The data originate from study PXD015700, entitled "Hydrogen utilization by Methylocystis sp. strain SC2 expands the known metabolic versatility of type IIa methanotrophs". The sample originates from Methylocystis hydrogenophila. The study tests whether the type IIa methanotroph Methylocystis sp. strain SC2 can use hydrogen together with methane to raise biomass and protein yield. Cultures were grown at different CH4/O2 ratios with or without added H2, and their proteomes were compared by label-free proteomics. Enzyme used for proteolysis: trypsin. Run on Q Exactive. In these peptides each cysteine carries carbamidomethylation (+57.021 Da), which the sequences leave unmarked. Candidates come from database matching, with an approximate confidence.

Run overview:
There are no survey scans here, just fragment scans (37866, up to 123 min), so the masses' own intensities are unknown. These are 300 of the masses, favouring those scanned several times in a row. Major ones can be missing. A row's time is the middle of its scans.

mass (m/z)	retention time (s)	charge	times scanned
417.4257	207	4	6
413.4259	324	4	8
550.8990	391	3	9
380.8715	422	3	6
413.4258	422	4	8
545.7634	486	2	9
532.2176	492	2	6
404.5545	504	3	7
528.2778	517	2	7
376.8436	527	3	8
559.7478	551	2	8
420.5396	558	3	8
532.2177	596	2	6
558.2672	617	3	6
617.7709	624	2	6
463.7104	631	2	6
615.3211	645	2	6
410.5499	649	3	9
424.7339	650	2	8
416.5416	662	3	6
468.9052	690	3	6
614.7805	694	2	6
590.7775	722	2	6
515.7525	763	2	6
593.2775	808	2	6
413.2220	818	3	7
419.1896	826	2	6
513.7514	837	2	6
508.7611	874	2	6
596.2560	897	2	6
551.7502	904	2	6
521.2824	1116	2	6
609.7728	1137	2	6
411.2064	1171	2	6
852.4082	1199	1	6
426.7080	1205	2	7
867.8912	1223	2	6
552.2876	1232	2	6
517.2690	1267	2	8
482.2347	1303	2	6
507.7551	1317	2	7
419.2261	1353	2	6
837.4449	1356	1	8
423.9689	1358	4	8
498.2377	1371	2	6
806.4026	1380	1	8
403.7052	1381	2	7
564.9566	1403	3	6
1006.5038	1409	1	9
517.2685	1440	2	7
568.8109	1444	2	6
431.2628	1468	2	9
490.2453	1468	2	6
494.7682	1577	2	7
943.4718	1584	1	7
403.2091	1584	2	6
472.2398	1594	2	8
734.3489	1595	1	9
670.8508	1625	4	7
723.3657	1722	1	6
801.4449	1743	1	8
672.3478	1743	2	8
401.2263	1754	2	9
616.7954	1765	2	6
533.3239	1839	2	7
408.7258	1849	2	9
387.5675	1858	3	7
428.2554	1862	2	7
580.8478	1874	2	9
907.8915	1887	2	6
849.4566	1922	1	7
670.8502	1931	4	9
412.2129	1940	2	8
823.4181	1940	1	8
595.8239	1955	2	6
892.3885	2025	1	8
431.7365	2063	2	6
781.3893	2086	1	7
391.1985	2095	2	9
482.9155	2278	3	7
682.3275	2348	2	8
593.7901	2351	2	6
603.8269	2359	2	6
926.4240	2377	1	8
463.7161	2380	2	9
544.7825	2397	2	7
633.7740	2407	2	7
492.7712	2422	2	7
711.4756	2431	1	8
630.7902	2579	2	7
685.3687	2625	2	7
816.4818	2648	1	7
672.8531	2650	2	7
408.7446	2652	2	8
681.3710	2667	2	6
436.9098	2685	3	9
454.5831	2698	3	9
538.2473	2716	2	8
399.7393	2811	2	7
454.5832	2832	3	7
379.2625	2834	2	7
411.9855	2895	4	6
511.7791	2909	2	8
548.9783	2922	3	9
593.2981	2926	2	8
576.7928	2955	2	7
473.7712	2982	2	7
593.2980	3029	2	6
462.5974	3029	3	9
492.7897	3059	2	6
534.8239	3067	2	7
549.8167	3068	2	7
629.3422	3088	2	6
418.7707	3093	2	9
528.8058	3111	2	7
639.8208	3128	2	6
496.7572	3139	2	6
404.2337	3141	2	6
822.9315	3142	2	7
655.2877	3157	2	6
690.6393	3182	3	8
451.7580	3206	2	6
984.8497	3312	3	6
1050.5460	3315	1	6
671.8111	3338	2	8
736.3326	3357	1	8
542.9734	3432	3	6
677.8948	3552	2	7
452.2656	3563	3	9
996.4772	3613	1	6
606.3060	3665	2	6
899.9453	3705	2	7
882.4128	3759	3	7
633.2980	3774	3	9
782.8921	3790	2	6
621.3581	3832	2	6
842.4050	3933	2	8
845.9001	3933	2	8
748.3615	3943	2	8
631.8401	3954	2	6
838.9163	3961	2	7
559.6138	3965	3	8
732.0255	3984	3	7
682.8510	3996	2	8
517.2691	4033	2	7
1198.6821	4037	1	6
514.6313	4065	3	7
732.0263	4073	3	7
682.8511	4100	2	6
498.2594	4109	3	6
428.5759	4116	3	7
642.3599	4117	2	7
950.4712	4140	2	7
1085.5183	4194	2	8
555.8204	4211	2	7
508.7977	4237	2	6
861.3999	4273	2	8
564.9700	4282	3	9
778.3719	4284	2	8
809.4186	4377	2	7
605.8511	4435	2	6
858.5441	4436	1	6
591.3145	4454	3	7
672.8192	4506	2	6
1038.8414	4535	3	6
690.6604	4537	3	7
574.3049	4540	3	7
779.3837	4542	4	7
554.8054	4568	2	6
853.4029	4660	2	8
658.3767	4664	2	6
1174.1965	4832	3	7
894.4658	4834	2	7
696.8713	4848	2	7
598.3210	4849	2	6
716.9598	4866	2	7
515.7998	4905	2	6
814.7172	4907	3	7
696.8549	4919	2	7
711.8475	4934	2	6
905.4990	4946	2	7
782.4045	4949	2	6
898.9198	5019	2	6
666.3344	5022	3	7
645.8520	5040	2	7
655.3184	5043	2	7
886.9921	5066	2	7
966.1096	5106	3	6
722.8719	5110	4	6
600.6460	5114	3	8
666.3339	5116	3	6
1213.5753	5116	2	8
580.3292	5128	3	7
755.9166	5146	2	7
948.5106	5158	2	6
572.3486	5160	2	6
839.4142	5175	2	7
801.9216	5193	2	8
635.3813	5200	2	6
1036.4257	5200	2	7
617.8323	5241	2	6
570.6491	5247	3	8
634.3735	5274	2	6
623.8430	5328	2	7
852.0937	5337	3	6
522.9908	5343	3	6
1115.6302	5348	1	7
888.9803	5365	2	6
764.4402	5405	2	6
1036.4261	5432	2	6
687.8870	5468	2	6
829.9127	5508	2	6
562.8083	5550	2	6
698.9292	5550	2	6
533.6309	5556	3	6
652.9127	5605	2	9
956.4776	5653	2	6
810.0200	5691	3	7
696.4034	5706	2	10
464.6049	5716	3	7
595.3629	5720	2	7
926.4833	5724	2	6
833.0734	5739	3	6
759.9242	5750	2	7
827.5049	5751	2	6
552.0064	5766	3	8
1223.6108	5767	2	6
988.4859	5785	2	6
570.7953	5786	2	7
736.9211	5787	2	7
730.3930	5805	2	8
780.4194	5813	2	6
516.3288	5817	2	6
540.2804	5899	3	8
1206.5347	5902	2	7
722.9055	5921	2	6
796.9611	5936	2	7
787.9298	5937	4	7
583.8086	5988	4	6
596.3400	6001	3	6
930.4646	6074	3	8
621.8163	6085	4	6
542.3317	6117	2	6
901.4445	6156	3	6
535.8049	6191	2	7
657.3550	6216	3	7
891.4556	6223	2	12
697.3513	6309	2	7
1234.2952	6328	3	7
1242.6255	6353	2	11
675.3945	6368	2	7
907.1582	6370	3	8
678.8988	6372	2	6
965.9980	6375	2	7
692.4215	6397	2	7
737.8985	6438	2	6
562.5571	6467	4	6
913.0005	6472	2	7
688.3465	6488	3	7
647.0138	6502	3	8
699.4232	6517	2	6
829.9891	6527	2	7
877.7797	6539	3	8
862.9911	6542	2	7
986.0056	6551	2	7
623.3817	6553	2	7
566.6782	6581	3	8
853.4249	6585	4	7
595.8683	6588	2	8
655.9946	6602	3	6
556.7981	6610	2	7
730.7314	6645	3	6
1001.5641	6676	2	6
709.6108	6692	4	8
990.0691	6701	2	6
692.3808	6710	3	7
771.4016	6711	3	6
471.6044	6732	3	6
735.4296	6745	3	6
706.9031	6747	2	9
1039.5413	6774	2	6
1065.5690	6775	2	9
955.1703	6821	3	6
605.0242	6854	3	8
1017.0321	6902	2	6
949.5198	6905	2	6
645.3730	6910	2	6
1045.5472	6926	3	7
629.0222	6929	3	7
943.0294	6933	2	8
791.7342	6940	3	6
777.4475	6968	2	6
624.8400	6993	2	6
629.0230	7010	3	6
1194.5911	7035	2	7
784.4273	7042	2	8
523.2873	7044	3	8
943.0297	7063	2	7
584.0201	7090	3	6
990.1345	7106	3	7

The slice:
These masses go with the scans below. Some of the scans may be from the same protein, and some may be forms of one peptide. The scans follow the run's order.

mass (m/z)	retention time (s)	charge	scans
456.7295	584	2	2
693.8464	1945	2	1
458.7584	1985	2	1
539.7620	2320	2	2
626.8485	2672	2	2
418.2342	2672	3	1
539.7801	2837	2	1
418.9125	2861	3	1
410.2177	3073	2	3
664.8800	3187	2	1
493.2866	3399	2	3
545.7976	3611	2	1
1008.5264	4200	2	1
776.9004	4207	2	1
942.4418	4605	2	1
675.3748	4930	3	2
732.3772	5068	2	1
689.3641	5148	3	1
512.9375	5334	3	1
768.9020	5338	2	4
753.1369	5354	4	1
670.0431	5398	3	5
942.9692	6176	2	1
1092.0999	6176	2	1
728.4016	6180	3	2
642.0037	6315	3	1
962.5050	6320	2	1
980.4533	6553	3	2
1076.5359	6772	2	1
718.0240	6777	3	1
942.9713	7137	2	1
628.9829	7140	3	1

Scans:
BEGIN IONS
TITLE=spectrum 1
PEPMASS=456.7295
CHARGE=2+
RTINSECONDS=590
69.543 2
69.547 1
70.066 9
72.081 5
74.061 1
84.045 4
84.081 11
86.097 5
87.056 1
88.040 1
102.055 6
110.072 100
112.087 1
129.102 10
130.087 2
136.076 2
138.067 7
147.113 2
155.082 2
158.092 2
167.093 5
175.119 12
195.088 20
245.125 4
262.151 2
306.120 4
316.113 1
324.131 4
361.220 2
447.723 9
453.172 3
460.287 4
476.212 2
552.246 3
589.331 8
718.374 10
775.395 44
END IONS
Interpretation: no confident match

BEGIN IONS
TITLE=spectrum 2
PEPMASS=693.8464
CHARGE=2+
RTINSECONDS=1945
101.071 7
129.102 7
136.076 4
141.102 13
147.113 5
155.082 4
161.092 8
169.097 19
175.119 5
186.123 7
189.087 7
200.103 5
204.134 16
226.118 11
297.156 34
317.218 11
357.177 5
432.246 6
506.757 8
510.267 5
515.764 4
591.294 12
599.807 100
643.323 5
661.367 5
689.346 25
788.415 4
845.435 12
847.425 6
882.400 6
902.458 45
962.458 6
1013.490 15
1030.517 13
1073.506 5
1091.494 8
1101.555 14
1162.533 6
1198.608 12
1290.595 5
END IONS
Interpretation: TSPAQGGVGAEDIGK, probability 99%
From: Copper resistance protein CopC (F7D13_12745, A0ABX6ER92, Methylocystis rosea)
Marked peaks: 101.07 -> imm. Q; 129.10 -> y1-18; 141.10 -> int(PA-28); 147.11 -> y1; 161.09 -> a2; 169.10 -> int(PA); 186.12 -> y2-18; 189.09 -> b2; 200.10 -> int(AQ); 204.13 -> y2; 297.16 -> int(PAQ); 317.22 -> y3; 357.18 -> b4; 432.25 -> y4; 506.76 -> y11-18(2+); 510.27 -> int(PAQGGV); 515.76 -> y11(2+); 591.29 -> y13-17(2+); 599.81 -> y13(2+); 643.32 -> y14(2+); 689.35 -> y7; 788.42 -> y8; 845.44 -> y9; 902.46 -> y10; 1013.49 -> y11-17; 1030.52 -> y11; 1101.56 -> y12; 1198.61 -> y13

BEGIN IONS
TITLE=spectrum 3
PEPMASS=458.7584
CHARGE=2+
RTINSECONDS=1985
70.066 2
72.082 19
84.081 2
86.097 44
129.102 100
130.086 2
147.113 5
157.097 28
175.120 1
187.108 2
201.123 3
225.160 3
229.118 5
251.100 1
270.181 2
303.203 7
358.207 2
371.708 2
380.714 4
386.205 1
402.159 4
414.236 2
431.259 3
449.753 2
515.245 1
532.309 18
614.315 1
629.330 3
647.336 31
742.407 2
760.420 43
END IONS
Interpretation: GVLDTQGVK, probability 99%
From: Small ribosomal subunit protein uS12 (rpsL, A0A3G8M6L8, Methylocystis rosea)
Marked peaks: 72.08 -> imm. V; 84.08 -> imm. K-17; 86.10 -> imm. L/I; 129.10 -> a2; 130.09 -> y1-17; 147.11 -> y1; 157.10 -> b2; 201.12 -> int(LD-28); 229.12 -> int(LD); 270.18 -> b3; 303.20 -> y3; 371.71 -> y7-18(2+); 380.71 -> y7(2+); 386.21 -> int(TQGV); 402.16 -> int(DTQG); 414.24 -> y4-17; 431.26 -> y4; 449.75 -> parent-18(2+); 532.31 -> y5; 614.32 -> b6; 629.33 -> y6-18; 647.34 -> y6; 742.41 -> y7-18; 760.42 -> y7

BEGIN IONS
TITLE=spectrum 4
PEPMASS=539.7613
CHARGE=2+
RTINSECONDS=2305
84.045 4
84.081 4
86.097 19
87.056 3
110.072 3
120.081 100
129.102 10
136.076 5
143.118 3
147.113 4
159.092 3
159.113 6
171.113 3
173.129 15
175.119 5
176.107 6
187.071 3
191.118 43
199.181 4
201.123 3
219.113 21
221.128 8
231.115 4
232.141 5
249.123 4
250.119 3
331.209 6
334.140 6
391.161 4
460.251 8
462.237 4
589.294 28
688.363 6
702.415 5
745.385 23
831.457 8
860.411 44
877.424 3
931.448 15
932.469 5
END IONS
Interpretation: FADGVEEVGR, probability 99%
From: Apolipoprotein acyltransferase (F7D13_14795, A0ABX6EM46, Methylocystis rosea)
Marked peaks: 84.05 -> imm. E-18; 120.08 -> imm. F; 175.12 -> y1; 187.07 -> int(AD); 191.12 -> a2; 219.11 -> b2; 232.14 -> y2; 331.21 -> y3; 334.14 -> b3; 391.16 -> b4; 460.25 -> y4; 589.29 -> y5; 688.36 -> y6; 745.39 -> y7; 860.41 -> y8; 931.45 -> y9

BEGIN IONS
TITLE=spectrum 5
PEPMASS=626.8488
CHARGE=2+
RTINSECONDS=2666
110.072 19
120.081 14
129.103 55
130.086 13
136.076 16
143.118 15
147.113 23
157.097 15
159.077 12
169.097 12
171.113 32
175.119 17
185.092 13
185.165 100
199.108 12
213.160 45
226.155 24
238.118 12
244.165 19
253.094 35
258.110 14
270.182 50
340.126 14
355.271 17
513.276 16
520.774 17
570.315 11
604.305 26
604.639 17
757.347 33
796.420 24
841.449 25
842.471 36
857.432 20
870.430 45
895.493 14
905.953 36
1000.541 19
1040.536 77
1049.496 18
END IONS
Interpretation: IVGLLEDTHQK, probability 99%
From: Apolipoprotein acyltransferase (F7D13_14795, A0ABX6EM46, Methylocystis rosea)
Marked peaks: 110.07 -> imm. H; 129.10 -> y1-18; 130.09 -> y1-17; 143.12 -> int(GL-28); 147.11 -> y1; 157.10 -> int(VG); 171.11 -> int(GL); 185.17 -> a2; 213.16 -> b2; 270.18 -> b3; 513.28 -> y4; 520.77 -> y9(2+); 757.35 -> y6; 870.43 -> y7; 1040.54 -> y9

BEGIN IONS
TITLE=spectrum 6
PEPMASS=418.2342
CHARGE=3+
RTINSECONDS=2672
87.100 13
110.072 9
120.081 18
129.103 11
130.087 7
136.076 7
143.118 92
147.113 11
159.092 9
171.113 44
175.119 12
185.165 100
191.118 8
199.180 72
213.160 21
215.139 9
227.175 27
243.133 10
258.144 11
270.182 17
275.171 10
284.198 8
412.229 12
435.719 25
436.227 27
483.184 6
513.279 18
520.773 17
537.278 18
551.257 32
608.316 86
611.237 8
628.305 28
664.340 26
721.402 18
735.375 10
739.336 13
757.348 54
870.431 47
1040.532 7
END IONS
The same neutral mass as scan 5, in a different charge state and at about the same time. The peaks in common include scan 5's b2, b3, y1, y4, y6, y7, y9 and y9(2+).
Interpretation: IVGLLEDTHQK, probability 99%
From: Apolipoprotein acyltransferase (F7D13_14795, A0ABX6EM46, Methylocystis rosea)
Marked peaks: 110.07 -> imm. H; 129.10 -> y1-18; 130.09 -> y1-17; 143.12 -> int(GL-28); 147.11 -> y1; 171.11 -> int(GL); 185.17 -> a2; 199.18 -> int(LL-28); 213.16 -> b2; 215.14 -> int(LE-28); 227.18 -> int(LL); 243.13 -> int(LE); 258.14 -> y2-17; 270.18 -> b3; 275.17 -> y2; 284.20 -> int(GLL); 412.23 -> y3; 435.72 -> y7(2+); 483.18 -> int(EDTH); 513.28 -> y4; 520.77 -> y9(2+); 628.31 -> y5; 739.34 -> y6-18; 757.35 -> y6; 870.43 -> y7; 1040.53 -> y9

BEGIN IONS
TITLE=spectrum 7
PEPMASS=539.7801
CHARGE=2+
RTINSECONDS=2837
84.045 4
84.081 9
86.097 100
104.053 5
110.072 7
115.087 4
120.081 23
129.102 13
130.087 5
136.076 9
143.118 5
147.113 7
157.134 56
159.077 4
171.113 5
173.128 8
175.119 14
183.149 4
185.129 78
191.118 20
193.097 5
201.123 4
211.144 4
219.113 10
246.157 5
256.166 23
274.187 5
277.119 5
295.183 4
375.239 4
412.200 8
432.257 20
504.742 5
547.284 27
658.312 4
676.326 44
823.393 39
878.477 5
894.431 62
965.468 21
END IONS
Interpretation: LAAFEDAVSR, probability 98%
From: a variant or close relative of Apolipoprotein acyltransferase (F7D13_14795, A0ABX6EM46, Methylocystis rosea)
Marked peaks: 84.05 -> imm. E-18; 86.10 -> imm. L/I; 120.08 -> imm. F; 143.12 -> int(AV-28); 157.13 -> a2; 171.11 -> int(AV); 175.12 -> y1; 185.13 -> b2; 191.12 -> int(AF-28); 219.11 -> int(AF); 256.17 -> b3; 277.12 -> int(FE); 412.20 -> y7(2+); 432.26 -> y4; 547.28 -> y5; 658.31 -> y6-18; 676.33 -> y6; 823.39 -> y7; 894.43 -> y8; 965.47 -> y9

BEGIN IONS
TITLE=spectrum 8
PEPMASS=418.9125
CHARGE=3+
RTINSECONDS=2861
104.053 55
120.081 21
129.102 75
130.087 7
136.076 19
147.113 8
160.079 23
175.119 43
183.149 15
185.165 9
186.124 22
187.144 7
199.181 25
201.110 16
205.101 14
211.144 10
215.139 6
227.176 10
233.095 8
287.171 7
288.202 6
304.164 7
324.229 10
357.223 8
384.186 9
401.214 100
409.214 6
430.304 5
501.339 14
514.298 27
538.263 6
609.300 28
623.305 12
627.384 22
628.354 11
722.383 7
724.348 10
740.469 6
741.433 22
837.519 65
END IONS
Interpretation: MTGKPILLPER, probability 99%
From: NAD(P) transhydrogenase subunit beta (F7D13_11045, A0ABX6EJF4, Methylocystis rosea)
Marked peaks: 104.05 -> imm. M; 175.12 -> y1; 183.15 -> int(PI-28); 186.12 -> int(GK); 199.18 -> int(IL-28); 201.11 -> y3(2+); 205.10 -> a2; 211.14 -> int(PI); 227.18 -> int(IL); 233.10 -> b2; 287.17 -> int(TGK); 304.16 -> y2; 324.23 -> int(PIL); 384.19 -> y3-17; 401.21 -> y3; 514.30 -> y4; 627.38 -> y5; 628.35 -> b6; 740.47 -> y6; 741.43 -> b7; 837.52 -> y7

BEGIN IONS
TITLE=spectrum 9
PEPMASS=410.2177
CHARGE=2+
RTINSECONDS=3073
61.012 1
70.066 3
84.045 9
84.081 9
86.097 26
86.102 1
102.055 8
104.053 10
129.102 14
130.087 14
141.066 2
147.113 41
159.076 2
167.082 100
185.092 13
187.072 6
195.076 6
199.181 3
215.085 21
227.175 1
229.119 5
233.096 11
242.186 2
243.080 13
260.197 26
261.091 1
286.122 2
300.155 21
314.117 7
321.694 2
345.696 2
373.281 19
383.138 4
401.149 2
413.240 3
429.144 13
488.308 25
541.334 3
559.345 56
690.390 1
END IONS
Interpretation: EMADILK, probability 98%
From: NAD(P) transhydrogenase subunit beta (F7D13_11045, A0ABX6EJF4, Methylocystis rosea)
Marked peaks: 84.05 -> imm. E-18; 84.08 -> imm. K-17; 86.10 -> imm. L/I; 102.06 -> a1; 104.05 -> imm. M; 129.10 -> y1-18; 130.09 -> y1-17; 147.11 -> y1; 159.08 -> int(AD-28); 187.07 -> int(AD); 199.18 -> int(IL-28); 227.18 -> int(IL); 229.12 -> int(DI); 233.10 -> a2; 242.19 -> y2-18; 243.08 -> b2-18; 260.20 -> y2; 261.09 -> b2; 300.16 -> int(ADI); 314.12 -> b3-18; 345.70 -> y6(2+); 373.28 -> y3; 413.24 -> int(ADIL); 429.14 -> b4-18; 488.31 -> y4; 541.33 -> y5-18; 559.35 -> y5; 690.39 -> y6

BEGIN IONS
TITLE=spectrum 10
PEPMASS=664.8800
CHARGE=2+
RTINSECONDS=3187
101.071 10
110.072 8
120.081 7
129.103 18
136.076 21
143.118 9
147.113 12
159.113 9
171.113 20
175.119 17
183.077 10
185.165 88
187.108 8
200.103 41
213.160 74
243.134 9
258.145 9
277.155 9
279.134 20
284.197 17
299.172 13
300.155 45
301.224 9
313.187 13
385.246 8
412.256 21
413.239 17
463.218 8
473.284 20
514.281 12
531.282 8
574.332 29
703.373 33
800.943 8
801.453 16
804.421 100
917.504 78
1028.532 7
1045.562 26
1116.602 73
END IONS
Interpretation: IVAQLTETGGALR, probability 99%
From: Apolipoprotein acyltransferase (F7D13_14795, A0ABX6EM46, Methylocystis rosea)
Marked peaks: 101.07 -> imm. Q; 143.12 -> int(VA-28); 171.11 -> int(VA); 175.12 -> y1; 185.17 -> a2; 200.10 -> int(AQ); 213.16 -> b2; 284.20 -> b3; 299.17 -> int(VAQ); 313.19 -> int(AQL); 412.26 -> b4; 473.28 -> y5; 514.28 -> y10-18(2+); 574.33 -> y6; 703.37 -> y7; 804.42 -> y8; 917.50 -> y9; 1028.53 -> y10-17; 1045.56 -> y10; 1116.60 -> y11

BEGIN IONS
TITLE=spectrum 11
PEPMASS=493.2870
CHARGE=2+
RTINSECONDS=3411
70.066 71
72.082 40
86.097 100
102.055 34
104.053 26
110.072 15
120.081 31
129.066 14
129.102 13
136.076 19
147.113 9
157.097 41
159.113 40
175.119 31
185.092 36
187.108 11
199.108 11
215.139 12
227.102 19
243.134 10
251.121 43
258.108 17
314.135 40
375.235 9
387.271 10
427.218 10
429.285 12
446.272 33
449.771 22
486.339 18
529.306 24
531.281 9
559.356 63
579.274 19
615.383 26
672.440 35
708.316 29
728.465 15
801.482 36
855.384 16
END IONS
Interpretation: AGELEVIVR, probability 99%
From: Apolipoprotein acyltransferase (F7D13_14795, A0ABX6EM46, Methylocystis rosea)
Marked peaks: 72.08 -> imm. V; 86.10 -> imm. L/I; 102.06 -> imm. E; 129.07 -> b2; 175.12 -> y1; 258.11 -> b3; 387.27 -> y3; 486.34 -> y4; 615.38 -> y5; 728.47 -> y6

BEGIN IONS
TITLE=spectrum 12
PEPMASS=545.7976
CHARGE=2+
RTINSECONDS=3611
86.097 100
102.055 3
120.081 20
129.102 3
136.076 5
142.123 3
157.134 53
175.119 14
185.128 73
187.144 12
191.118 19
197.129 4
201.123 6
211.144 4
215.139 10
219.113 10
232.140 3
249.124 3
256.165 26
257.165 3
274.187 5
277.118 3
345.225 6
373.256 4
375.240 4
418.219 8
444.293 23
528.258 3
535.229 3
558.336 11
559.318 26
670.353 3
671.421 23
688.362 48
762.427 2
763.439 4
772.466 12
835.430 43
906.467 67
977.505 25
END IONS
Interpretation: LAAFEDAVVR, probability 99%
From: Apolipoprotein acyltransferase (F7D13_14795, A0ABX6EM46, Methylocystis rosea)
Marked peaks: 86.10 -> imm. L/I; 102.06 -> imm. E; 120.08 -> imm. F; 157.13 -> a2; 175.12 -> y1; 185.13 -> b2; 191.12 -> int(AF-28); 219.11 -> int(AF); 249.12 -> int(FE-28); 256.17 -> b3; 274.19 -> y2; 277.12 -> int(FE); 373.26 -> y3; 418.22 -> y7(2+); 444.29 -> y4; 559.32 -> y5; 670.35 -> y6-18; 688.36 -> y6; 835.43 -> y7; 906.47 -> y8; 977.51 -> y9

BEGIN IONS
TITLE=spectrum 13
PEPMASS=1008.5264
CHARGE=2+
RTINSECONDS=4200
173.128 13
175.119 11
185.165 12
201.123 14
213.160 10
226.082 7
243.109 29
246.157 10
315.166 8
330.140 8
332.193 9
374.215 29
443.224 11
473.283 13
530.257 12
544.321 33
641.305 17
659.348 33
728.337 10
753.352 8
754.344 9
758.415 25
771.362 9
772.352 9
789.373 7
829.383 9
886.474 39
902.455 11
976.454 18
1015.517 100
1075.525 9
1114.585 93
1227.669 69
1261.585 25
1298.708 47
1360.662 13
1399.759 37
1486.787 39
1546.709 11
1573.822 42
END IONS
Interpretation: SLNQSSTALVEQVDAVQAR, probability 90%
From: Apolipoprotein acyltransferase (F7D13_14795, A0ABX6EM46, Methylocystis rosea)
Marked peaks: 173.13 -> a2; 175.12 -> y1; 185.17 -> int(LV-28); 201.12 -> b2; 213.16 -> int(LV); 243.11 -> int(NQ); 246.16 -> y2; 315.17 -> b3; 330.14 -> int(NQS); 374.22 -> y3; 443.22 -> b4; 473.28 -> y4; 530.26 -> b5; 544.32 -> y5; 659.35 -> y6; 758.42 -> y7; 771.36 -> b8-18; 772.35 -> b8-17; 789.37 -> b8; 886.47 -> y8; 902.46 -> b9; 1015.52 -> y9; 1114.59 -> y10; 1227.67 -> y11; 1298.71 -> y12; 1399.76 -> y13; 1486.79 -> y14; 1573.82 -> y15

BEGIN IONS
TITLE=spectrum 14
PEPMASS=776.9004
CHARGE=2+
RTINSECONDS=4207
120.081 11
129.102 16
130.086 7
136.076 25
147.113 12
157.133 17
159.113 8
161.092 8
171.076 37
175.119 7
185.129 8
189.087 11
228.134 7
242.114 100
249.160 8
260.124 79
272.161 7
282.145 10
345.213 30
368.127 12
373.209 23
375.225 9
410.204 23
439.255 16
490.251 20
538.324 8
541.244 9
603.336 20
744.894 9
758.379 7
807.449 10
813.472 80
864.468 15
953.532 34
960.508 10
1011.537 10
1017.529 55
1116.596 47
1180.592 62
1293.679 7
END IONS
Interpretation: TSAIYGM[Oxidation]PILDVEK, probability 99%
From: NAD(P) transhydrogenase subunit beta (F7D13_11045, A0ABX6EJF4, Methylocystis rosea)
Marked peaks: 129.10 -> y1-18; 130.09 -> y1-17; 136.08 -> imm. Y; 147.11 -> y1; 157.13 -> int(AI-28); 161.09 -> a2; 171.08 -> b2-18; 185.13 -> int(AI); 189.09 -> b2; 242.11 -> b3-18; 260.12 -> b3; 272.16 -> int(SAI); 345.21 -> a4; 368.13 -> int(YGM[Oxidation]); 373.21 -> b4; 375.23 -> y3; 439.26 -> int(PILD); 490.25 -> y4; 538.32 -> int(PILDV); 603.34 -> y5; 813.47 -> y7; 953.53 -> y9-64; 960.51 -> y8; 1017.53 -> y9; 1116.60 -> y10-64; 1180.59 -> y10; 1293.68 -> y11

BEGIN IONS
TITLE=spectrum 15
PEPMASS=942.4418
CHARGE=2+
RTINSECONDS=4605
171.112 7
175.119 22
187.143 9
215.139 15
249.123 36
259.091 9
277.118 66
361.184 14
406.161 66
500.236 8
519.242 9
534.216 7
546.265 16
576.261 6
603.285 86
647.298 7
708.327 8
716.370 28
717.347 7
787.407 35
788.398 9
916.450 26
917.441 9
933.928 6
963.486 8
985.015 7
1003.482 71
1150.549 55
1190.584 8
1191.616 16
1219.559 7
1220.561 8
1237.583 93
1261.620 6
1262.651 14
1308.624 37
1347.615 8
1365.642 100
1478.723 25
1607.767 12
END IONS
Interpretation: FEELGASFSEAIGGQGER, probability 99%
From: Apolipoprotein acyltransferase (F7D13_14795, A0ABX6EM46, Methylocystis rosea)
Marked peaks: 171.11 -> int(LG); 175.12 -> y1; 249.12 -> a2; 259.09 -> int(EE); 277.12 -> b2; 361.18 -> y3; 406.16 -> b3; 519.24 -> b4; 546.27 -> y5; 576.26 -> b5; 603.29 -> y6; 647.30 -> b6; 716.37 -> y7; 787.41 -> y8; 916.45 -> y9; 933.93 -> parent-17(2+); 1003.48 -> y10; 1150.55 -> y11; 1220.56 -> y12-17; 1237.58 -> y12; 1308.62 -> y13; 1365.64 -> y14; 1478.72 -> y15; 1607.77 -> y16

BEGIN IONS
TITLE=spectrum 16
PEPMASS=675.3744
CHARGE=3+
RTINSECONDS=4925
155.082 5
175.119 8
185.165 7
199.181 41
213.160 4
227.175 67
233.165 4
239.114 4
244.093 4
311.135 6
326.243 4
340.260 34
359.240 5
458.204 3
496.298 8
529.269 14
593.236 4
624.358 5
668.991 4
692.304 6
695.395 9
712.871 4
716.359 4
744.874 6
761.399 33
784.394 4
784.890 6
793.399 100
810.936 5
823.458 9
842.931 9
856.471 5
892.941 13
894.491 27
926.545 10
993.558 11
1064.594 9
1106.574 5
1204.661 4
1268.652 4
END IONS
Interpretation: IIIVPGYGM[Oxidation]AVAQAQHALR, probability 99%
From: NAD(P) transhydrogenase subunit beta (F7D13_11045, A0ABX6EJF4, Methylocystis rosea)
Marked peaks: 155.08 -> int(PG); 175.12 -> y1; 185.17 -> int(IV-28); 199.18 -> a2; 213.16 -> int(IV); 227.18 -> b2; 326.24 -> int(IIV); 340.26 -> b3; 359.24 -> y3; 496.30 -> y4; 593.24 -> int(PGYGM[Oxidation]A); 624.36 -> y5; 695.40 -> y6; 712.87 -> y14-64(2+); 716.36 -> y13(2+); 744.87 -> y14(2+); 761.40 -> y15-64(2+); 784.89 -> y15-17(2+); 793.40 -> y15(2+); 810.94 -> y16-64(2+); 823.46 -> y7; 842.93 -> y16(2+); 894.49 -> y8; 993.56 -> y9; 1064.59 -> y10; 1204.66 -> y12-64; 1268.65 -> y12

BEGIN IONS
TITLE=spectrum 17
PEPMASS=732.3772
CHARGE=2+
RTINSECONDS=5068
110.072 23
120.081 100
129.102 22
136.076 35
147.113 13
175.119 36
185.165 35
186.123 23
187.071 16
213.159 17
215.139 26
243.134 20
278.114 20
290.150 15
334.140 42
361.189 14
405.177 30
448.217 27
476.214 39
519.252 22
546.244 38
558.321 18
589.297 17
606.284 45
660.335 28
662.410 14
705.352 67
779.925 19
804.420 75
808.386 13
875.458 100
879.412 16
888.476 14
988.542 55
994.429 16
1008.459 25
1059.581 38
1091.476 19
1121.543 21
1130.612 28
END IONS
Interpretation: DAFAALAVVSASGER, probability 99%
From: Copper resistance protein CopC (F7D13_12745, A0ABX6ER92, Methylocystis rosea)
Marked peaks: 120.08 -> imm. F; 175.12 -> y1; 187.07 -> b2; 290.15 -> int(AFA); 334.14 -> b3; 361.19 -> int(AFAA); 405.18 -> b4; 448.22 -> y4; 476.21 -> b5; 519.25 -> y5; 589.30 -> b6; 606.28 -> y6; 660.34 -> b7; 705.35 -> y7; 804.42 -> y8; 875.46 -> y9; 988.54 -> y10; 1059.58 -> y11; 1130.61 -> y12

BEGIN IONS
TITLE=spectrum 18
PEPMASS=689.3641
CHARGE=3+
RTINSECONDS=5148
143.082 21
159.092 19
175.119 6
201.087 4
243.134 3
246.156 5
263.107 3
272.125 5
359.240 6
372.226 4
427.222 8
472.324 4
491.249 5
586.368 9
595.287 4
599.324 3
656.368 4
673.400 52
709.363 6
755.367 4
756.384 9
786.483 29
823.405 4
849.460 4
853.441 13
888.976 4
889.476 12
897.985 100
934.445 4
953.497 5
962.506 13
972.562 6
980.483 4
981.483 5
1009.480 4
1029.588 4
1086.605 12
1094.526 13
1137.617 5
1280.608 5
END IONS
Interpretation: AAEPTREPQGGWLSNLLAR, probability 99%
From: a variant or close relative of Apolipoprotein acyltransferase (F7D13_14795, A0ABX6EM46, Methylocystis rosea)
Marked peaks: 143.08 -> b2; 159.09 -> imm. W; 175.12 -> y1; 201.09 -> int(AE); 246.16 -> y2; 272.13 -> b3; 359.24 -> y3; 472.32 -> y4; 586.37 -> y5; 599.32 -> y11-17(2+); 656.37 -> y12(2+); 673.40 -> y6; 709.36 -> int(PTREPQ); 755.37 -> b7; 786.48 -> y7; 849.46 -> y15(2+); 888.98 -> y16-18(2+); 889.48 -> y16-17(2+); 897.99 -> y16(2+); 953.50 -> y17-18(2+); 962.51 -> y17(2+); 972.56 -> y8; 980.48 -> b9; 1029.59 -> y9; 1086.61 -> y10; 1094.53 -> b11; 1280.61 -> b12

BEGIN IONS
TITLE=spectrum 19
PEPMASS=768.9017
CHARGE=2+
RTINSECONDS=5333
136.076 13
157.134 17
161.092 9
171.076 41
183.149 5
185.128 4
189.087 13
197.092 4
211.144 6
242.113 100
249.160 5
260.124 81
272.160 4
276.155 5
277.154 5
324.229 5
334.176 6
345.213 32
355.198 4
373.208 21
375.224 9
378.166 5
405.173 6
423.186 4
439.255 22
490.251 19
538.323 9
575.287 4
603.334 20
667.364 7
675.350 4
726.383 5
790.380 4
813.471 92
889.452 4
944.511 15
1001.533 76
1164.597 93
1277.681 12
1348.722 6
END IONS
Against scan 14, this peptide measures about 16.00 Da lighter. The peaks in common include scan 14's b2, b3, b4, y3, y4, y5 and y7. Moved by the same mass: scan 14's y8 to 944.51, y9 to 1001.53, y10 to 1164.60, y11 to 1277.68.
Interpretation: TSAIYGMPILDVEK, probability 99%
From: NAD(P) transhydrogenase subunit beta (F7D13_11045, A0ABX6EJF4, Methylocystis rosea)
Marked peaks: 136.08 -> imm. Y; 157.13 -> int(AI-28); 161.09 -> a2; 171.08 -> b2-18; 183.15 -> int(PI-28); 185.13 -> int(AI); 189.09 -> b2; 211.14 -> int(PI); 242.11 -> b3-18; 249.16 -> int(IY-28); 260.12 -> b3; 272.16 -> int(SAI); 276.16 -> y2; 277.15 -> int(IY); 324.23 -> int(PIL); 334.18 -> int(IYG); 345.21 -> a4; 355.20 -> b4-18; 373.21 -> b4; 375.22 -> y3; 439.26 -> int(PILD); 490.25 -> y4; 538.32 -> int(PILDV); 575.29 -> b6-18; 603.33 -> y5; 667.36 -> int(PILDVE); 813.47 -> y7; 944.51 -> y8; 1001.53 -> y9; 1164.60 -> y10; 1277.68 -> y11; 1348.72 -> y12

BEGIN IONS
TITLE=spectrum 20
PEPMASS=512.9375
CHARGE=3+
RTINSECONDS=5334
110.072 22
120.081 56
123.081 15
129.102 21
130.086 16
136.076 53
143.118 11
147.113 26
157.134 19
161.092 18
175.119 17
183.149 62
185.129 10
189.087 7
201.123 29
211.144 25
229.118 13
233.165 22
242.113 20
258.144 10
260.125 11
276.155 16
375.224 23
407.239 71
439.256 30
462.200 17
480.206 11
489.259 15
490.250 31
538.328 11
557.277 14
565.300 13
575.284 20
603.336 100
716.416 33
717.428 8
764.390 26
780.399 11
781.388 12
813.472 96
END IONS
The same neutral mass as scan 19, in a different charge state and at about the same time. The peaks in common include scan 19's b2, b3, y2, y3, y4, y5 and y7.
Interpretation: TSAIYGMPILDVEK, probability 99%
From: NAD(P) transhydrogenase subunit beta (F7D13_11045, A0ABX6EJF4, Methylocystis rosea)
Marked peaks: 129.10 -> y1-18; 130.09 -> y1-17; 136.08 -> imm. Y; 147.11 -> y1; 157.13 -> int(AI-28); 161.09 -> a2; 183.15 -> int(PI-28); 185.13 -> int(AI); 189.09 -> b2; 201.12 -> int(LD-28); 211.14 -> int(PI); 229.12 -> int(LD); 242.11 -> b3-18; 258.14 -> y2-18; 260.13 -> b3; 276.16 -> y2; 375.22 -> y3; 407.24 -> y7(2+); 439.26 -> int(PILD); 490.25 -> y4; 575.28 -> b6-18; 603.34 -> y5; 716.42 -> y6; 813.47 -> y7

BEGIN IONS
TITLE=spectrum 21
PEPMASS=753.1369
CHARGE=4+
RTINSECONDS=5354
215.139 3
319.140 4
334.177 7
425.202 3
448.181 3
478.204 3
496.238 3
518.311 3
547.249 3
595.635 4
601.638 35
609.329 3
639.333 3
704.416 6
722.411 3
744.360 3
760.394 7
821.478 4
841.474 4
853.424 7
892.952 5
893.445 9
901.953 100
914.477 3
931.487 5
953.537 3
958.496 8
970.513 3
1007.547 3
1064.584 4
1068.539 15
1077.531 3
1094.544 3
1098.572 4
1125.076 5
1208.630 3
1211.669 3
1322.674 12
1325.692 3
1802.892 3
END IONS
Interpretation: LTNGFEVIGYIPGEGHNLQEHSVVMIR, probability 99%
From: Small ribosomal subunit protein uS12 (rpsL, A0A3G8M6L8, Methylocystis rosea)
Marked peaks: 215.14 -> b2; 319.14 -> int(NGF); 334.18 -> int(IGY); 448.18 -> int(NGFE); 478.20 -> int(PGEGH); 518.31 -> y4; 601.64 -> y16(3+); 639.33 -> y17(3+); 704.42 -> y6; 744.36 -> b7-17; 760.39 -> y13(2+); 841.47 -> y7; 853.42 -> y15(2+); 892.95 -> y16-18(2+); 893.45 -> y16-17(2+); 901.95 -> y16(2+); 931.49 -> b9; 958.50 -> y17(2+); 970.51 -> y8; 1068.54 -> y19(2+); 1077.53 -> b10-17; 1094.54 -> b10; 1098.57 -> y9; 1125.08 -> y20(2+); 1211.67 -> y10; 1325.69 -> y11; 1802.89 -> y16

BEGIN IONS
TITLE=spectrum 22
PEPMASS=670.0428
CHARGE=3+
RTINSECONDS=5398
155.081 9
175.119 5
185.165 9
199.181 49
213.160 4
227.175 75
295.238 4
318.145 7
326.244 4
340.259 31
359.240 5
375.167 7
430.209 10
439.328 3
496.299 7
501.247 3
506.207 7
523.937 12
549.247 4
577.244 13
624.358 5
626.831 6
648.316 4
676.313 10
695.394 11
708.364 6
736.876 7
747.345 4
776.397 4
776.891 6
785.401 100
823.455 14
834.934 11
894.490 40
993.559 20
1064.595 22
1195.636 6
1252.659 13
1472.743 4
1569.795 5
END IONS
Relative to scan 16, the neutral mass is about 15.99 Da lighter. The peaks in common include that scan's y3, y4, y5, y6, y7, y8, y9 and y10. Moved by the same mass, divided by the ion's charge: that scan's y12 to 1252.66, y13(2+) to 708.36, y14(2+) to 736.88, y15(2+) to 785.40, y16(2+) to 834.93.
Interpretation: IIIVPGYGMAVAQAQHALR, probability 99%
From: NAD(P) transhydrogenase subunit beta (F7D13_11045, A0ABX6EJF4, Methylocystis rosea)
Marked peaks: 155.08 -> int(PG); 175.12 -> y1; 185.17 -> int(IV-28); 199.18 -> a2; 213.16 -> int(IV); 227.18 -> b2; 318.15 -> int(PGY); 326.24 -> int(IIV); 340.26 -> b3; 359.24 -> y3; 375.17 -> int(PGYG); 439.33 -> b4; 496.30 -> y4; 506.21 -> int(PGYGM); 577.24 -> int(PGYGMA); 624.36 -> y5; 626.83 -> y12(2+); 695.39 -> y6; 708.36 -> y13(2+); 736.88 -> y14(2+); 776.89 -> y15-17(2+); 785.40 -> y15(2+); 823.46 -> y7; 834.93 -> y16(2+); 894.49 -> y8; 993.56 -> y9; 1064.60 -> y10; 1195.64 -> y11; 1252.66 -> y12; 1472.74 -> y14; 1569.80 -> y15

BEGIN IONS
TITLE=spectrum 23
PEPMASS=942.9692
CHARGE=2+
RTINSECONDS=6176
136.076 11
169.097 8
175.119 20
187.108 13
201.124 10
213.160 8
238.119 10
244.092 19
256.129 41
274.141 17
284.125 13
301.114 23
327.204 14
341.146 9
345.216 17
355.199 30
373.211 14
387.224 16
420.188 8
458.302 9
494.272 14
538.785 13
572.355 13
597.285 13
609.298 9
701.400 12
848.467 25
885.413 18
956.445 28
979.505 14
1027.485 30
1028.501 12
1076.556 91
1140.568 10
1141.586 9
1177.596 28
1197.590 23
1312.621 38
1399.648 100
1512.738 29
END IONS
Interpretation: VSSVISDGLAAFEDTFAR, probability 99%
From: Apolipoprotein acyltransferase (F7D13_14795, A0ABX6EM46, Methylocystis rosea)
Marked peaks: 169.10 -> b2-18; 175.12 -> y1; 187.11 -> b2; 201.12 -> int(IS); 213.16 -> int(VI); 256.13 -> b3-18; 274.14 -> b3; 345.22 -> a4; 355.20 -> b4-18; 373.21 -> b4; 387.22 -> int(SSVI); 494.27 -> y4; 609.30 -> y5; 885.41 -> y7; 956.45 -> y8; 1027.49 -> y9; 1140.57 -> y10; 1197.59 -> y11; 1312.62 -> y12; 1399.65 -> y13; 1512.74 -> y14

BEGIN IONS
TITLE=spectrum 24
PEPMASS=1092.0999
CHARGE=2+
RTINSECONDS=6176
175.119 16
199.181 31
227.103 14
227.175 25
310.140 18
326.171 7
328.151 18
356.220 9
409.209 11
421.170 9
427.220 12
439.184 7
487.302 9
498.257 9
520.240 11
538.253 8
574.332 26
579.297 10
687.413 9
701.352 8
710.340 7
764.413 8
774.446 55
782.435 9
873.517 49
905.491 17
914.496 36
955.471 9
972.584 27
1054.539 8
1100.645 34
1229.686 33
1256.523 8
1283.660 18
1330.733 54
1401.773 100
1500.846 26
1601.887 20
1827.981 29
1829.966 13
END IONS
Interpretation: LIEPETVATEQVVSLSQAIR, probability 99%
From: Apolipoprotein acyltransferase (F7D13_14795, A0ABX6EM46, Methylocystis rosea)
Marked peaks: 175.12 -> y1; 199.18 -> a2; 227.10 -> int(EP); 227.18 -> b2; 310.14 -> int(PET-18); 328.15 -> int(PET); 356.22 -> b3; 427.22 -> int(PETV); 487.30 -> y4; 498.26 -> int(PETVA); 574.33 -> y5; 687.41 -> y6; 764.41 -> b7-18; 774.45 -> y7; 782.44 -> b7; 873.52 -> y8; 905.49 -> y17-18(2+); 914.50 -> y17(2+); 972.58 -> y9; 1100.65 -> y10; 1229.69 -> y11; 1330.73 -> y12; 1401.77 -> y13; 1500.85 -> y14; 1601.89 -> y15; 1827.98 -> y17

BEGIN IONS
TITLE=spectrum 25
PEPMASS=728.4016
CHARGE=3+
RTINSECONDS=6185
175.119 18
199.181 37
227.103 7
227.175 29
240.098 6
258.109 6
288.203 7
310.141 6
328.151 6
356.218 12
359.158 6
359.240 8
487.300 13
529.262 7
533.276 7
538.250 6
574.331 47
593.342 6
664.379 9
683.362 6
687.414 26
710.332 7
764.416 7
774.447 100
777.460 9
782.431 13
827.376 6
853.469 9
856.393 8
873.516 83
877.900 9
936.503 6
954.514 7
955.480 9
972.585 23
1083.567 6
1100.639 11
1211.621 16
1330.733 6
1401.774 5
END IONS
Same neutral mass as scan 24, at another charge and at about the same time. Shared peaks include that scan's y5, y6, y7, y8, y9, y10, y12 and y13.
Interpretation: LIEPETVATEQVVSLSQAIR, probability 99%
From: Apolipoprotein acyltransferase (F7D13_14795, A0ABX6EM46, Methylocystis rosea)
Marked peaks: 175.12 -> y1; 199.18 -> a2; 227.10 -> int(EP); 227.18 -> b2; 240.10 -> int(EQ-18); 258.11 -> int(EQ); 288.20 -> y2; 310.14 -> int(PET-18); 328.15 -> int(PET); 356.22 -> b3; 359.16 -> int(TEQ); 359.24 -> y3; 487.30 -> y4; 574.33 -> y5; 683.36 -> b6; 687.41 -> y6; 764.42 -> b7-18; 774.45 -> y7; 782.43 -> b7; 853.47 -> b8; 873.52 -> y8; 936.50 -> b9-18; 954.51 -> b9; 972.59 -> y9; 1083.57 -> b10; 1100.64 -> y10; 1211.62 -> b11; 1330.73 -> y12; 1401.77 -> y13

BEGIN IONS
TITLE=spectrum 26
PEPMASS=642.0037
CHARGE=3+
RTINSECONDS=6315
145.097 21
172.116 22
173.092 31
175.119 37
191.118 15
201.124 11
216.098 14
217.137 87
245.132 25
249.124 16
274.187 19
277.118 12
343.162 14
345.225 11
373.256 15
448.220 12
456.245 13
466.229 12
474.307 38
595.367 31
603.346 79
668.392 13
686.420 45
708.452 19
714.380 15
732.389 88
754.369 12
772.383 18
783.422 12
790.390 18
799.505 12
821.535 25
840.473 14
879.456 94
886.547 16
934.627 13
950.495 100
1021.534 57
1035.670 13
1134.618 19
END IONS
Interpretation: ATSTLTSQLAAFEETVVR, probability 99%
From: Apolipoprotein acyltransferase (F7D13_14795, A0ABX6EM46, Methylocystis rosea)
Marked peaks: 145.10 -> a2; 173.09 -> b2; 175.12 -> y1; 201.12 -> int(TV); 216.10 -> int(SQ); 249.12 -> int(FE-28); 274.19 -> y2; 277.12 -> int(FE); 343.16 -> b4-18; 373.26 -> y3; 456.25 -> b5-18; 474.31 -> y4; 603.35 -> y5; 714.38 -> y6-18; 732.39 -> y6; 772.38 -> b8-18; 790.39 -> b8; 879.46 -> y7; 950.50 -> y8; 1021.53 -> y9; 1134.62 -> y10

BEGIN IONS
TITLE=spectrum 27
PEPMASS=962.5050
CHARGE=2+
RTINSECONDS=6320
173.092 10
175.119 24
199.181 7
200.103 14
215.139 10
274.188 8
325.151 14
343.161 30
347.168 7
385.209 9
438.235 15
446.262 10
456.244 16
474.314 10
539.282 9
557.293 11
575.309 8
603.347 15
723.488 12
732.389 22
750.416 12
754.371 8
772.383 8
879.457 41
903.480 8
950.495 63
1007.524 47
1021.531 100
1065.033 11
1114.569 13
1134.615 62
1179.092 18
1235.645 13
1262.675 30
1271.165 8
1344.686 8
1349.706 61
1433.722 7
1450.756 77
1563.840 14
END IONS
The same neutral mass as scan 26, in a different charge state and at about the same time. The peaks in common include scan 26's y1, y2, y5, y6, y7, y8, y9 and y10.
Interpretation: ATSTLTSQLAAFEETVVR, probability 99%
From: Apolipoprotein acyltransferase (F7D13_14795, A0ABX6EM46, Methylocystis rosea)
Marked peaks: 173.09 -> b2; 175.12 -> y1; 215.14 -> int(TL); 274.19 -> y2; 343.16 -> b4-18; 456.24 -> b5-18; 557.29 -> b6-18; 575.31 -> b6; 603.35 -> y5; 732.39 -> y6; 772.38 -> b8-18; 879.46 -> y7; 903.48 -> b9; 950.50 -> y8; 1021.53 -> y9; 1134.62 -> y10; 1262.68 -> y11; 1349.71 -> y12; 1433.72 -> y13-17; 1450.76 -> y13; 1563.84 -> y14

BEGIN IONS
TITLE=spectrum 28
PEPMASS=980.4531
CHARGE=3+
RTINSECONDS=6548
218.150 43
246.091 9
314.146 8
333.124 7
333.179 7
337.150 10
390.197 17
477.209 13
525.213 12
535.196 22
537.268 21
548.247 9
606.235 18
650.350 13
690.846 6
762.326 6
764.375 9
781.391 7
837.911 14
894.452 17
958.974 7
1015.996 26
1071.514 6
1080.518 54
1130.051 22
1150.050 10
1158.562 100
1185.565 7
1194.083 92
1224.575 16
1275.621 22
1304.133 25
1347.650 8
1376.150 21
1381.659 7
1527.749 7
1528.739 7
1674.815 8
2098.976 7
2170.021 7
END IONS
Interpretation: GMGSGYAGVENELFFRPNTMMLFGDAK, probability 99%
From: NAD(P) transhydrogenase subunit beta (F7D13_11045, A0ABX6EJF4, Methylocystis rosea)
Marked peaks: 218.15 -> y2; 246.09 -> b3; 333.12 -> b4; 333.18 -> y3; 390.20 -> y4; 535.20 -> b6-18; 537.27 -> y5; 606.24 -> b7-18; 650.35 -> y6; 690.85 -> y12(2+); 762.33 -> b9-18; 764.38 -> y13(2+); 781.39 -> y7; 837.91 -> y14(2+); 894.45 -> y15(2+); 958.97 -> y16(2+); 1016.00 -> y17(2+); 1071.51 -> y18-18(2+); 1080.52 -> y18(2+); 1130.05 -> y19(2+); 1150.05 -> y20-17(2+); 1158.56 -> y20(2+); 1185.57 -> y21-17(2+); 1194.08 -> y21(2+); 1224.58 -> y11; 1275.62 -> y22(2+); 1304.13 -> y23(2+); 1347.65 -> y24(2+); 1376.15 -> y25(2+); 1527.75 -> y13; 1674.82 -> y14

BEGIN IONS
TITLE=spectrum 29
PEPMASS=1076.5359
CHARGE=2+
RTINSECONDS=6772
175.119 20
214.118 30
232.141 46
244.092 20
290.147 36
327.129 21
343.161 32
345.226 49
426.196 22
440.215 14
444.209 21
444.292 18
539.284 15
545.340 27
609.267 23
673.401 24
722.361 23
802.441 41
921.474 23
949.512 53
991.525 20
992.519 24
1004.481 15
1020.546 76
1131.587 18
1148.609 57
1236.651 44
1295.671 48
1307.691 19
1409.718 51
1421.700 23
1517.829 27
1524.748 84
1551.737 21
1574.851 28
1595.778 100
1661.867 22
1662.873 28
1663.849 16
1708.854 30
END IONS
Interpretation: VNETLADNFQAFEQTVLGR, probability 99%
From: Apolipoprotein acyltransferase (F7D13_14795, A0ABX6EM46, Methylocystis rosea)
Marked peaks: 175.12 -> y1; 214.12 -> b2; 232.14 -> y2; 244.09 -> int(NE); 343.16 -> b3; 345.23 -> y3; 426.20 -> b4-18; 444.21 -> b4; 444.29 -> y4; 539.28 -> b5-18; 545.34 -> y5; 673.40 -> y6; 802.44 -> y7; 949.51 -> y8; 1004.48 -> b9; 1020.55 -> y9; 1131.59 -> y10-17; 1148.61 -> y10; 1295.67 -> y11; 1409.72 -> y12; 1524.75 -> y13; 1595.78 -> y14; 1708.85 -> y15

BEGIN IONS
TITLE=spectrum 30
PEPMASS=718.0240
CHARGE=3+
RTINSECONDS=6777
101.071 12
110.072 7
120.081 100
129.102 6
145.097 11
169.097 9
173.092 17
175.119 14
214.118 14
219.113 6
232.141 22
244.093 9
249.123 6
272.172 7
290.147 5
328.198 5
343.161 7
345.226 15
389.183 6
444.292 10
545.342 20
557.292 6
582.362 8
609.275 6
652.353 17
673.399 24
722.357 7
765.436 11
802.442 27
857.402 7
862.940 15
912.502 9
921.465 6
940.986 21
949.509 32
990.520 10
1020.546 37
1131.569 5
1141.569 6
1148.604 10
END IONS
The same neutral mass as scan 29, at another charge and at about the same time. Shared peaks include that scan's y3, y4, y5, y6, y7, y8, y9 and y10.
Interpretation: VNETLADNFQAFEQTVLGR, probability 99%
From: Apolipoprotein acyltransferase (F7D13_14795, A0ABX6EM46, Methylocystis rosea)
Marked peaks: 101.07 -> imm. Q; 120.08 -> imm. F; 175.12 -> y1; 214.12 -> b2; 219.11 -> int(AF); 232.14 -> y2; 244.09 -> int(NE); 328.20 -> y3-17; 343.16 -> b3; 345.23 -> y3; 444.29 -> y4; 545.34 -> y5; 557.29 -> b5; 673.40 -> y6; 802.44 -> y7; 857.40 -> b8; 949.51 -> y8; 1020.55 -> y9; 1131.57 -> y10-17; 1148.60 -> y10

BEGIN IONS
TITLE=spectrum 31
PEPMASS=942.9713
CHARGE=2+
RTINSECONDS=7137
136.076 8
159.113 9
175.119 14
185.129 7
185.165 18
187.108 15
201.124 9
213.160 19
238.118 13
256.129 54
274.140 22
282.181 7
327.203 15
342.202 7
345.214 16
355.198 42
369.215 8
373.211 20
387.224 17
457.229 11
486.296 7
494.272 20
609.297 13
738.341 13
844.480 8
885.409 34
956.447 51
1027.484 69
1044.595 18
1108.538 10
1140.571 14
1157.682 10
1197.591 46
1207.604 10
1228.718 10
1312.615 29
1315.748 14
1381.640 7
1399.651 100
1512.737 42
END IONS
Same precursor as scan 23, but 16 min later. The peaks in common include scan 23's y7, y8, y9, y10, y11, y12, y13 and y14.
Interpretation: VSSVISDGLAAFEDTFAR, probability 99%
From: Apolipoprotein acyltransferase (F7D13_14795, A0ABX6EM46, Methylocystis rosea)
Marked peaks: 159.11 -> a2; 175.12 -> y1; 185.13 -> int(LA); 187.11 -> b2; 201.12 -> int(IS); 256.13 -> b3-18; 274.14 -> b3; 345.21 -> a4; 355.20 -> b4-18; 373.21 -> b4; 387.22 -> int(SSVI); 486.30 -> b5; 494.27 -> y4; 609.30 -> y5; 738.34 -> y6; 885.41 -> y7; 956.45 -> y8; 1027.48 -> y9; 1140.57 -> y10; 1197.59 -> y11; 1312.62 -> y12; 1381.64 -> y13-18; 1399.65 -> y13; 1512.74 -> y14
Probable co-eluting peptide: IVEDLSALTVLEAAELAK (2+), giving 213.16 -> b2; 342.20 -> b3; 457.23 -> b4; 844.48 -> y8; 1044.60 -> y10; 1157.68 -> y11; 1228.72 -> y12; 1315.75 -> y13

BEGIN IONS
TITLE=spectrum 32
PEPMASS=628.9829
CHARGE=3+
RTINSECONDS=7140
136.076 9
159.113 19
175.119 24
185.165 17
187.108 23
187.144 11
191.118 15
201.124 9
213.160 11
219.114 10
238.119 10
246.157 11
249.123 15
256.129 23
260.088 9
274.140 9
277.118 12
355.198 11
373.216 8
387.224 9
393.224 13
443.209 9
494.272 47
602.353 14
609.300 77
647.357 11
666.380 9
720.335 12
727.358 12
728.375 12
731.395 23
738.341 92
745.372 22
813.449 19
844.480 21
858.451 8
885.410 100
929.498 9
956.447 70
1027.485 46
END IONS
The same neutral mass as scan 31, at another charge and at about the same time. Shared peaks include scan 31's b3, y1, y4, y5, y6, y7, y8 and y9.
Interpretation: VSSVISDGLAAFEDTFAR, probability 99%
From: Apolipoprotein acyltransferase (F7D13_14795, A0ABX6EM46, Methylocystis rosea)
Marked peaks: 159.11 -> a2; 175.12 -> y1; 185.17 -> int(VI-28); 187.11 -> b2; 191.12 -> int(AF-28); 201.12 -> int(IS); 213.16 -> int(VI); 219.11 -> int(AF); 246.16 -> y2; 249.12 -> int(TF); 256.13 -> b3-18; 260.09 -> int(SDG); 274.14 -> b3; 277.12 -> int(FE); 355.20 -> b4-18; 387.22 -> int(SSVI); 393.22 -> y3; 443.21 -> y7(2+); 494.27 -> y4; 609.30 -> y5; 720.34 -> y6-18; 727.36 -> b8-18; 738.34 -> y6; 745.37 -> b8; 858.45 -> b9; 885.41 -> y7; 929.50 -> b10; 956.45 -> y8; 1027.49 -> y9

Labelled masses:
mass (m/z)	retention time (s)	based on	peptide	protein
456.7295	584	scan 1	not assigned	-
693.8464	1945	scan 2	TSPAQGGVGAEDIGK	Copper resistance protein CopC (A0ABX6ER92)
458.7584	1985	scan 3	GVLDTQGVK	rpsL
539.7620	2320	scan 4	FADGVEEVGR	Apolipoprotein acyltransferase (A0ABX6EM46)
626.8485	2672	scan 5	IVGLLEDTHQK	Apolipoprotein acyltransferase (A0ABX6EM46)
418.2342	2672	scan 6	IVGLLEDTHQK	Apolipoprotein acyltransferase (A0ABX6EM46)
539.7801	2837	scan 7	LAAFEDAVSR	a variant or close relative of Apolipoprotein acyltransferase (A0ABX6EM46)
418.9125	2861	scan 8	MTGKPILLPER	NAD(P) transhydrogenase subunit beta (A0ABX6EJF4)
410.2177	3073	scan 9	EMADILK	NAD(P) transhydrogenase subunit beta (A0ABX6EJF4)
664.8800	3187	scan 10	IVAQLTETGGALR	Apolipoprotein acyltransferase (A0ABX6EM46)
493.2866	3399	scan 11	AGELEVIVR	Apolipoprotein acyltransferase (A0ABX6EM46)
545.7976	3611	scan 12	LAAFEDAVVR	Apolipoprotein acyltransferase (A0ABX6EM46)
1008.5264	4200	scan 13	SLNQSSTALVEQVDAVQAR	Apolipoprotein acyltransferase (A0ABX6EM46)
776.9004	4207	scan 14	TSAIYGM[Oxidation]PILDVEK	NAD(P) transhydrogenase subunit beta (A0ABX6EJF4)
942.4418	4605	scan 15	FEELGASFSEAIGGQGER	Apolipoprotein acyltransferase (A0ABX6EM46)
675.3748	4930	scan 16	IIIVPGYGM[Oxidation]AVAQAQHALR	NAD(P) transhydrogenase subunit beta (A0ABX6EJF4)
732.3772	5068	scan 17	DAFAALAVVSASGER	Copper resistance protein CopC (A0ABX6ER92)
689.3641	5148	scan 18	AAEPTREPQGGWLSNLLAR	a variant or close relative of Apolipoprotein acyltransferase (A0ABX6EM46)
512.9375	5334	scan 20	TSAIYGMPILDVEK	NAD(P) transhydrogenase subunit beta (A0ABX6EJF4)
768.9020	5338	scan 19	TSAIYGMPILDVEK	NAD(P) transhydrogenase subunit beta (A0ABX6EJF4)
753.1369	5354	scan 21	LTNGFEVIGYIPGEGHNLQEHSVVMIR	rpsL
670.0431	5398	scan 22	IIIVPGYGMAVAQAQHALR	NAD(P) transhydrogenase subunit beta (A0ABX6EJF4)
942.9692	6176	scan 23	VSSVISDGLAAFEDTFAR	Apolipoprotein acyltransferase (A0ABX6EM46)
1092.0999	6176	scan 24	LIEPETVATEQVVSLSQAIR	Apolipoprotein acyltransferase (A0ABX6EM46)
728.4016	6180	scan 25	LIEPETVATEQVVSLSQAIR	Apolipoprotein acyltransferase (A0ABX6EM46)
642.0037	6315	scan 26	ATSTLTSQLAAFEETVVR	Apolipoprotein acyltransferase (A0ABX6EM46)
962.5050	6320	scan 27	ATSTLTSQLAAFEETVVR	Apolipoprotein acyltransferase (A0ABX6EM46)
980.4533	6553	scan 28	GMGSGYAGVENELFFRPNTMMLFGDAK	NAD(P) transhydrogenase subunit beta (A0ABX6EJF4)
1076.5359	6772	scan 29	VNETLADNFQAFEQTVLGR	Apolipoprotein acyltransferase (A0ABX6EM46)
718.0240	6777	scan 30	VNETLADNFQAFEQTVLGR	Apolipoprotein acyltransferase (A0ABX6EM46)
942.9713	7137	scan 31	VSSVISDGLAAFEDTFAR	Apolipoprotein acyltransferase (A0ABX6EM46)
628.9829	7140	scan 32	VSSVISDGLAAFEDTFAR	Apolipoprotein acyltransferase (A0ABX6EM46)

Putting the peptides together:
- Scans 2 and 17: 2 peptides of Copper resistance protein CopC (F7D13_12745, A0ABX6ER92, Methylocystis rosea). These scans cover residues 28-42 and 53-67 of its 119 residues.
- Scans 3 and 21: 2 peptides of Small ribosomal subunit protein uS12 (rpsL, A0A3G8M6L8, Methylocystis rosea). These scans cover residues 57-83 and 100-108 of its 123 residues.
- Scans 4, 5, 6, 7, 10, 11, 12, 13, 15, 18, 23, 24, 25, 26, 27, 29, 30, 31 and 32: 13 peptides of Apolipoprotein acyltransferase (F7D13_14795, A0ABX6EM46, Methylocystis rosea) or of its close relatives.
- Scans 8, 9, 14, 16, 19, 20, 22 and 28: 5 peptides of NAD(P) transhydrogenase subunit beta (F7D13_11045, A0ABX6EJF4, Methylocystis rosea). These scans cover residues 155-165, 310-335, 404-417 and 427-453 of its 465 residues.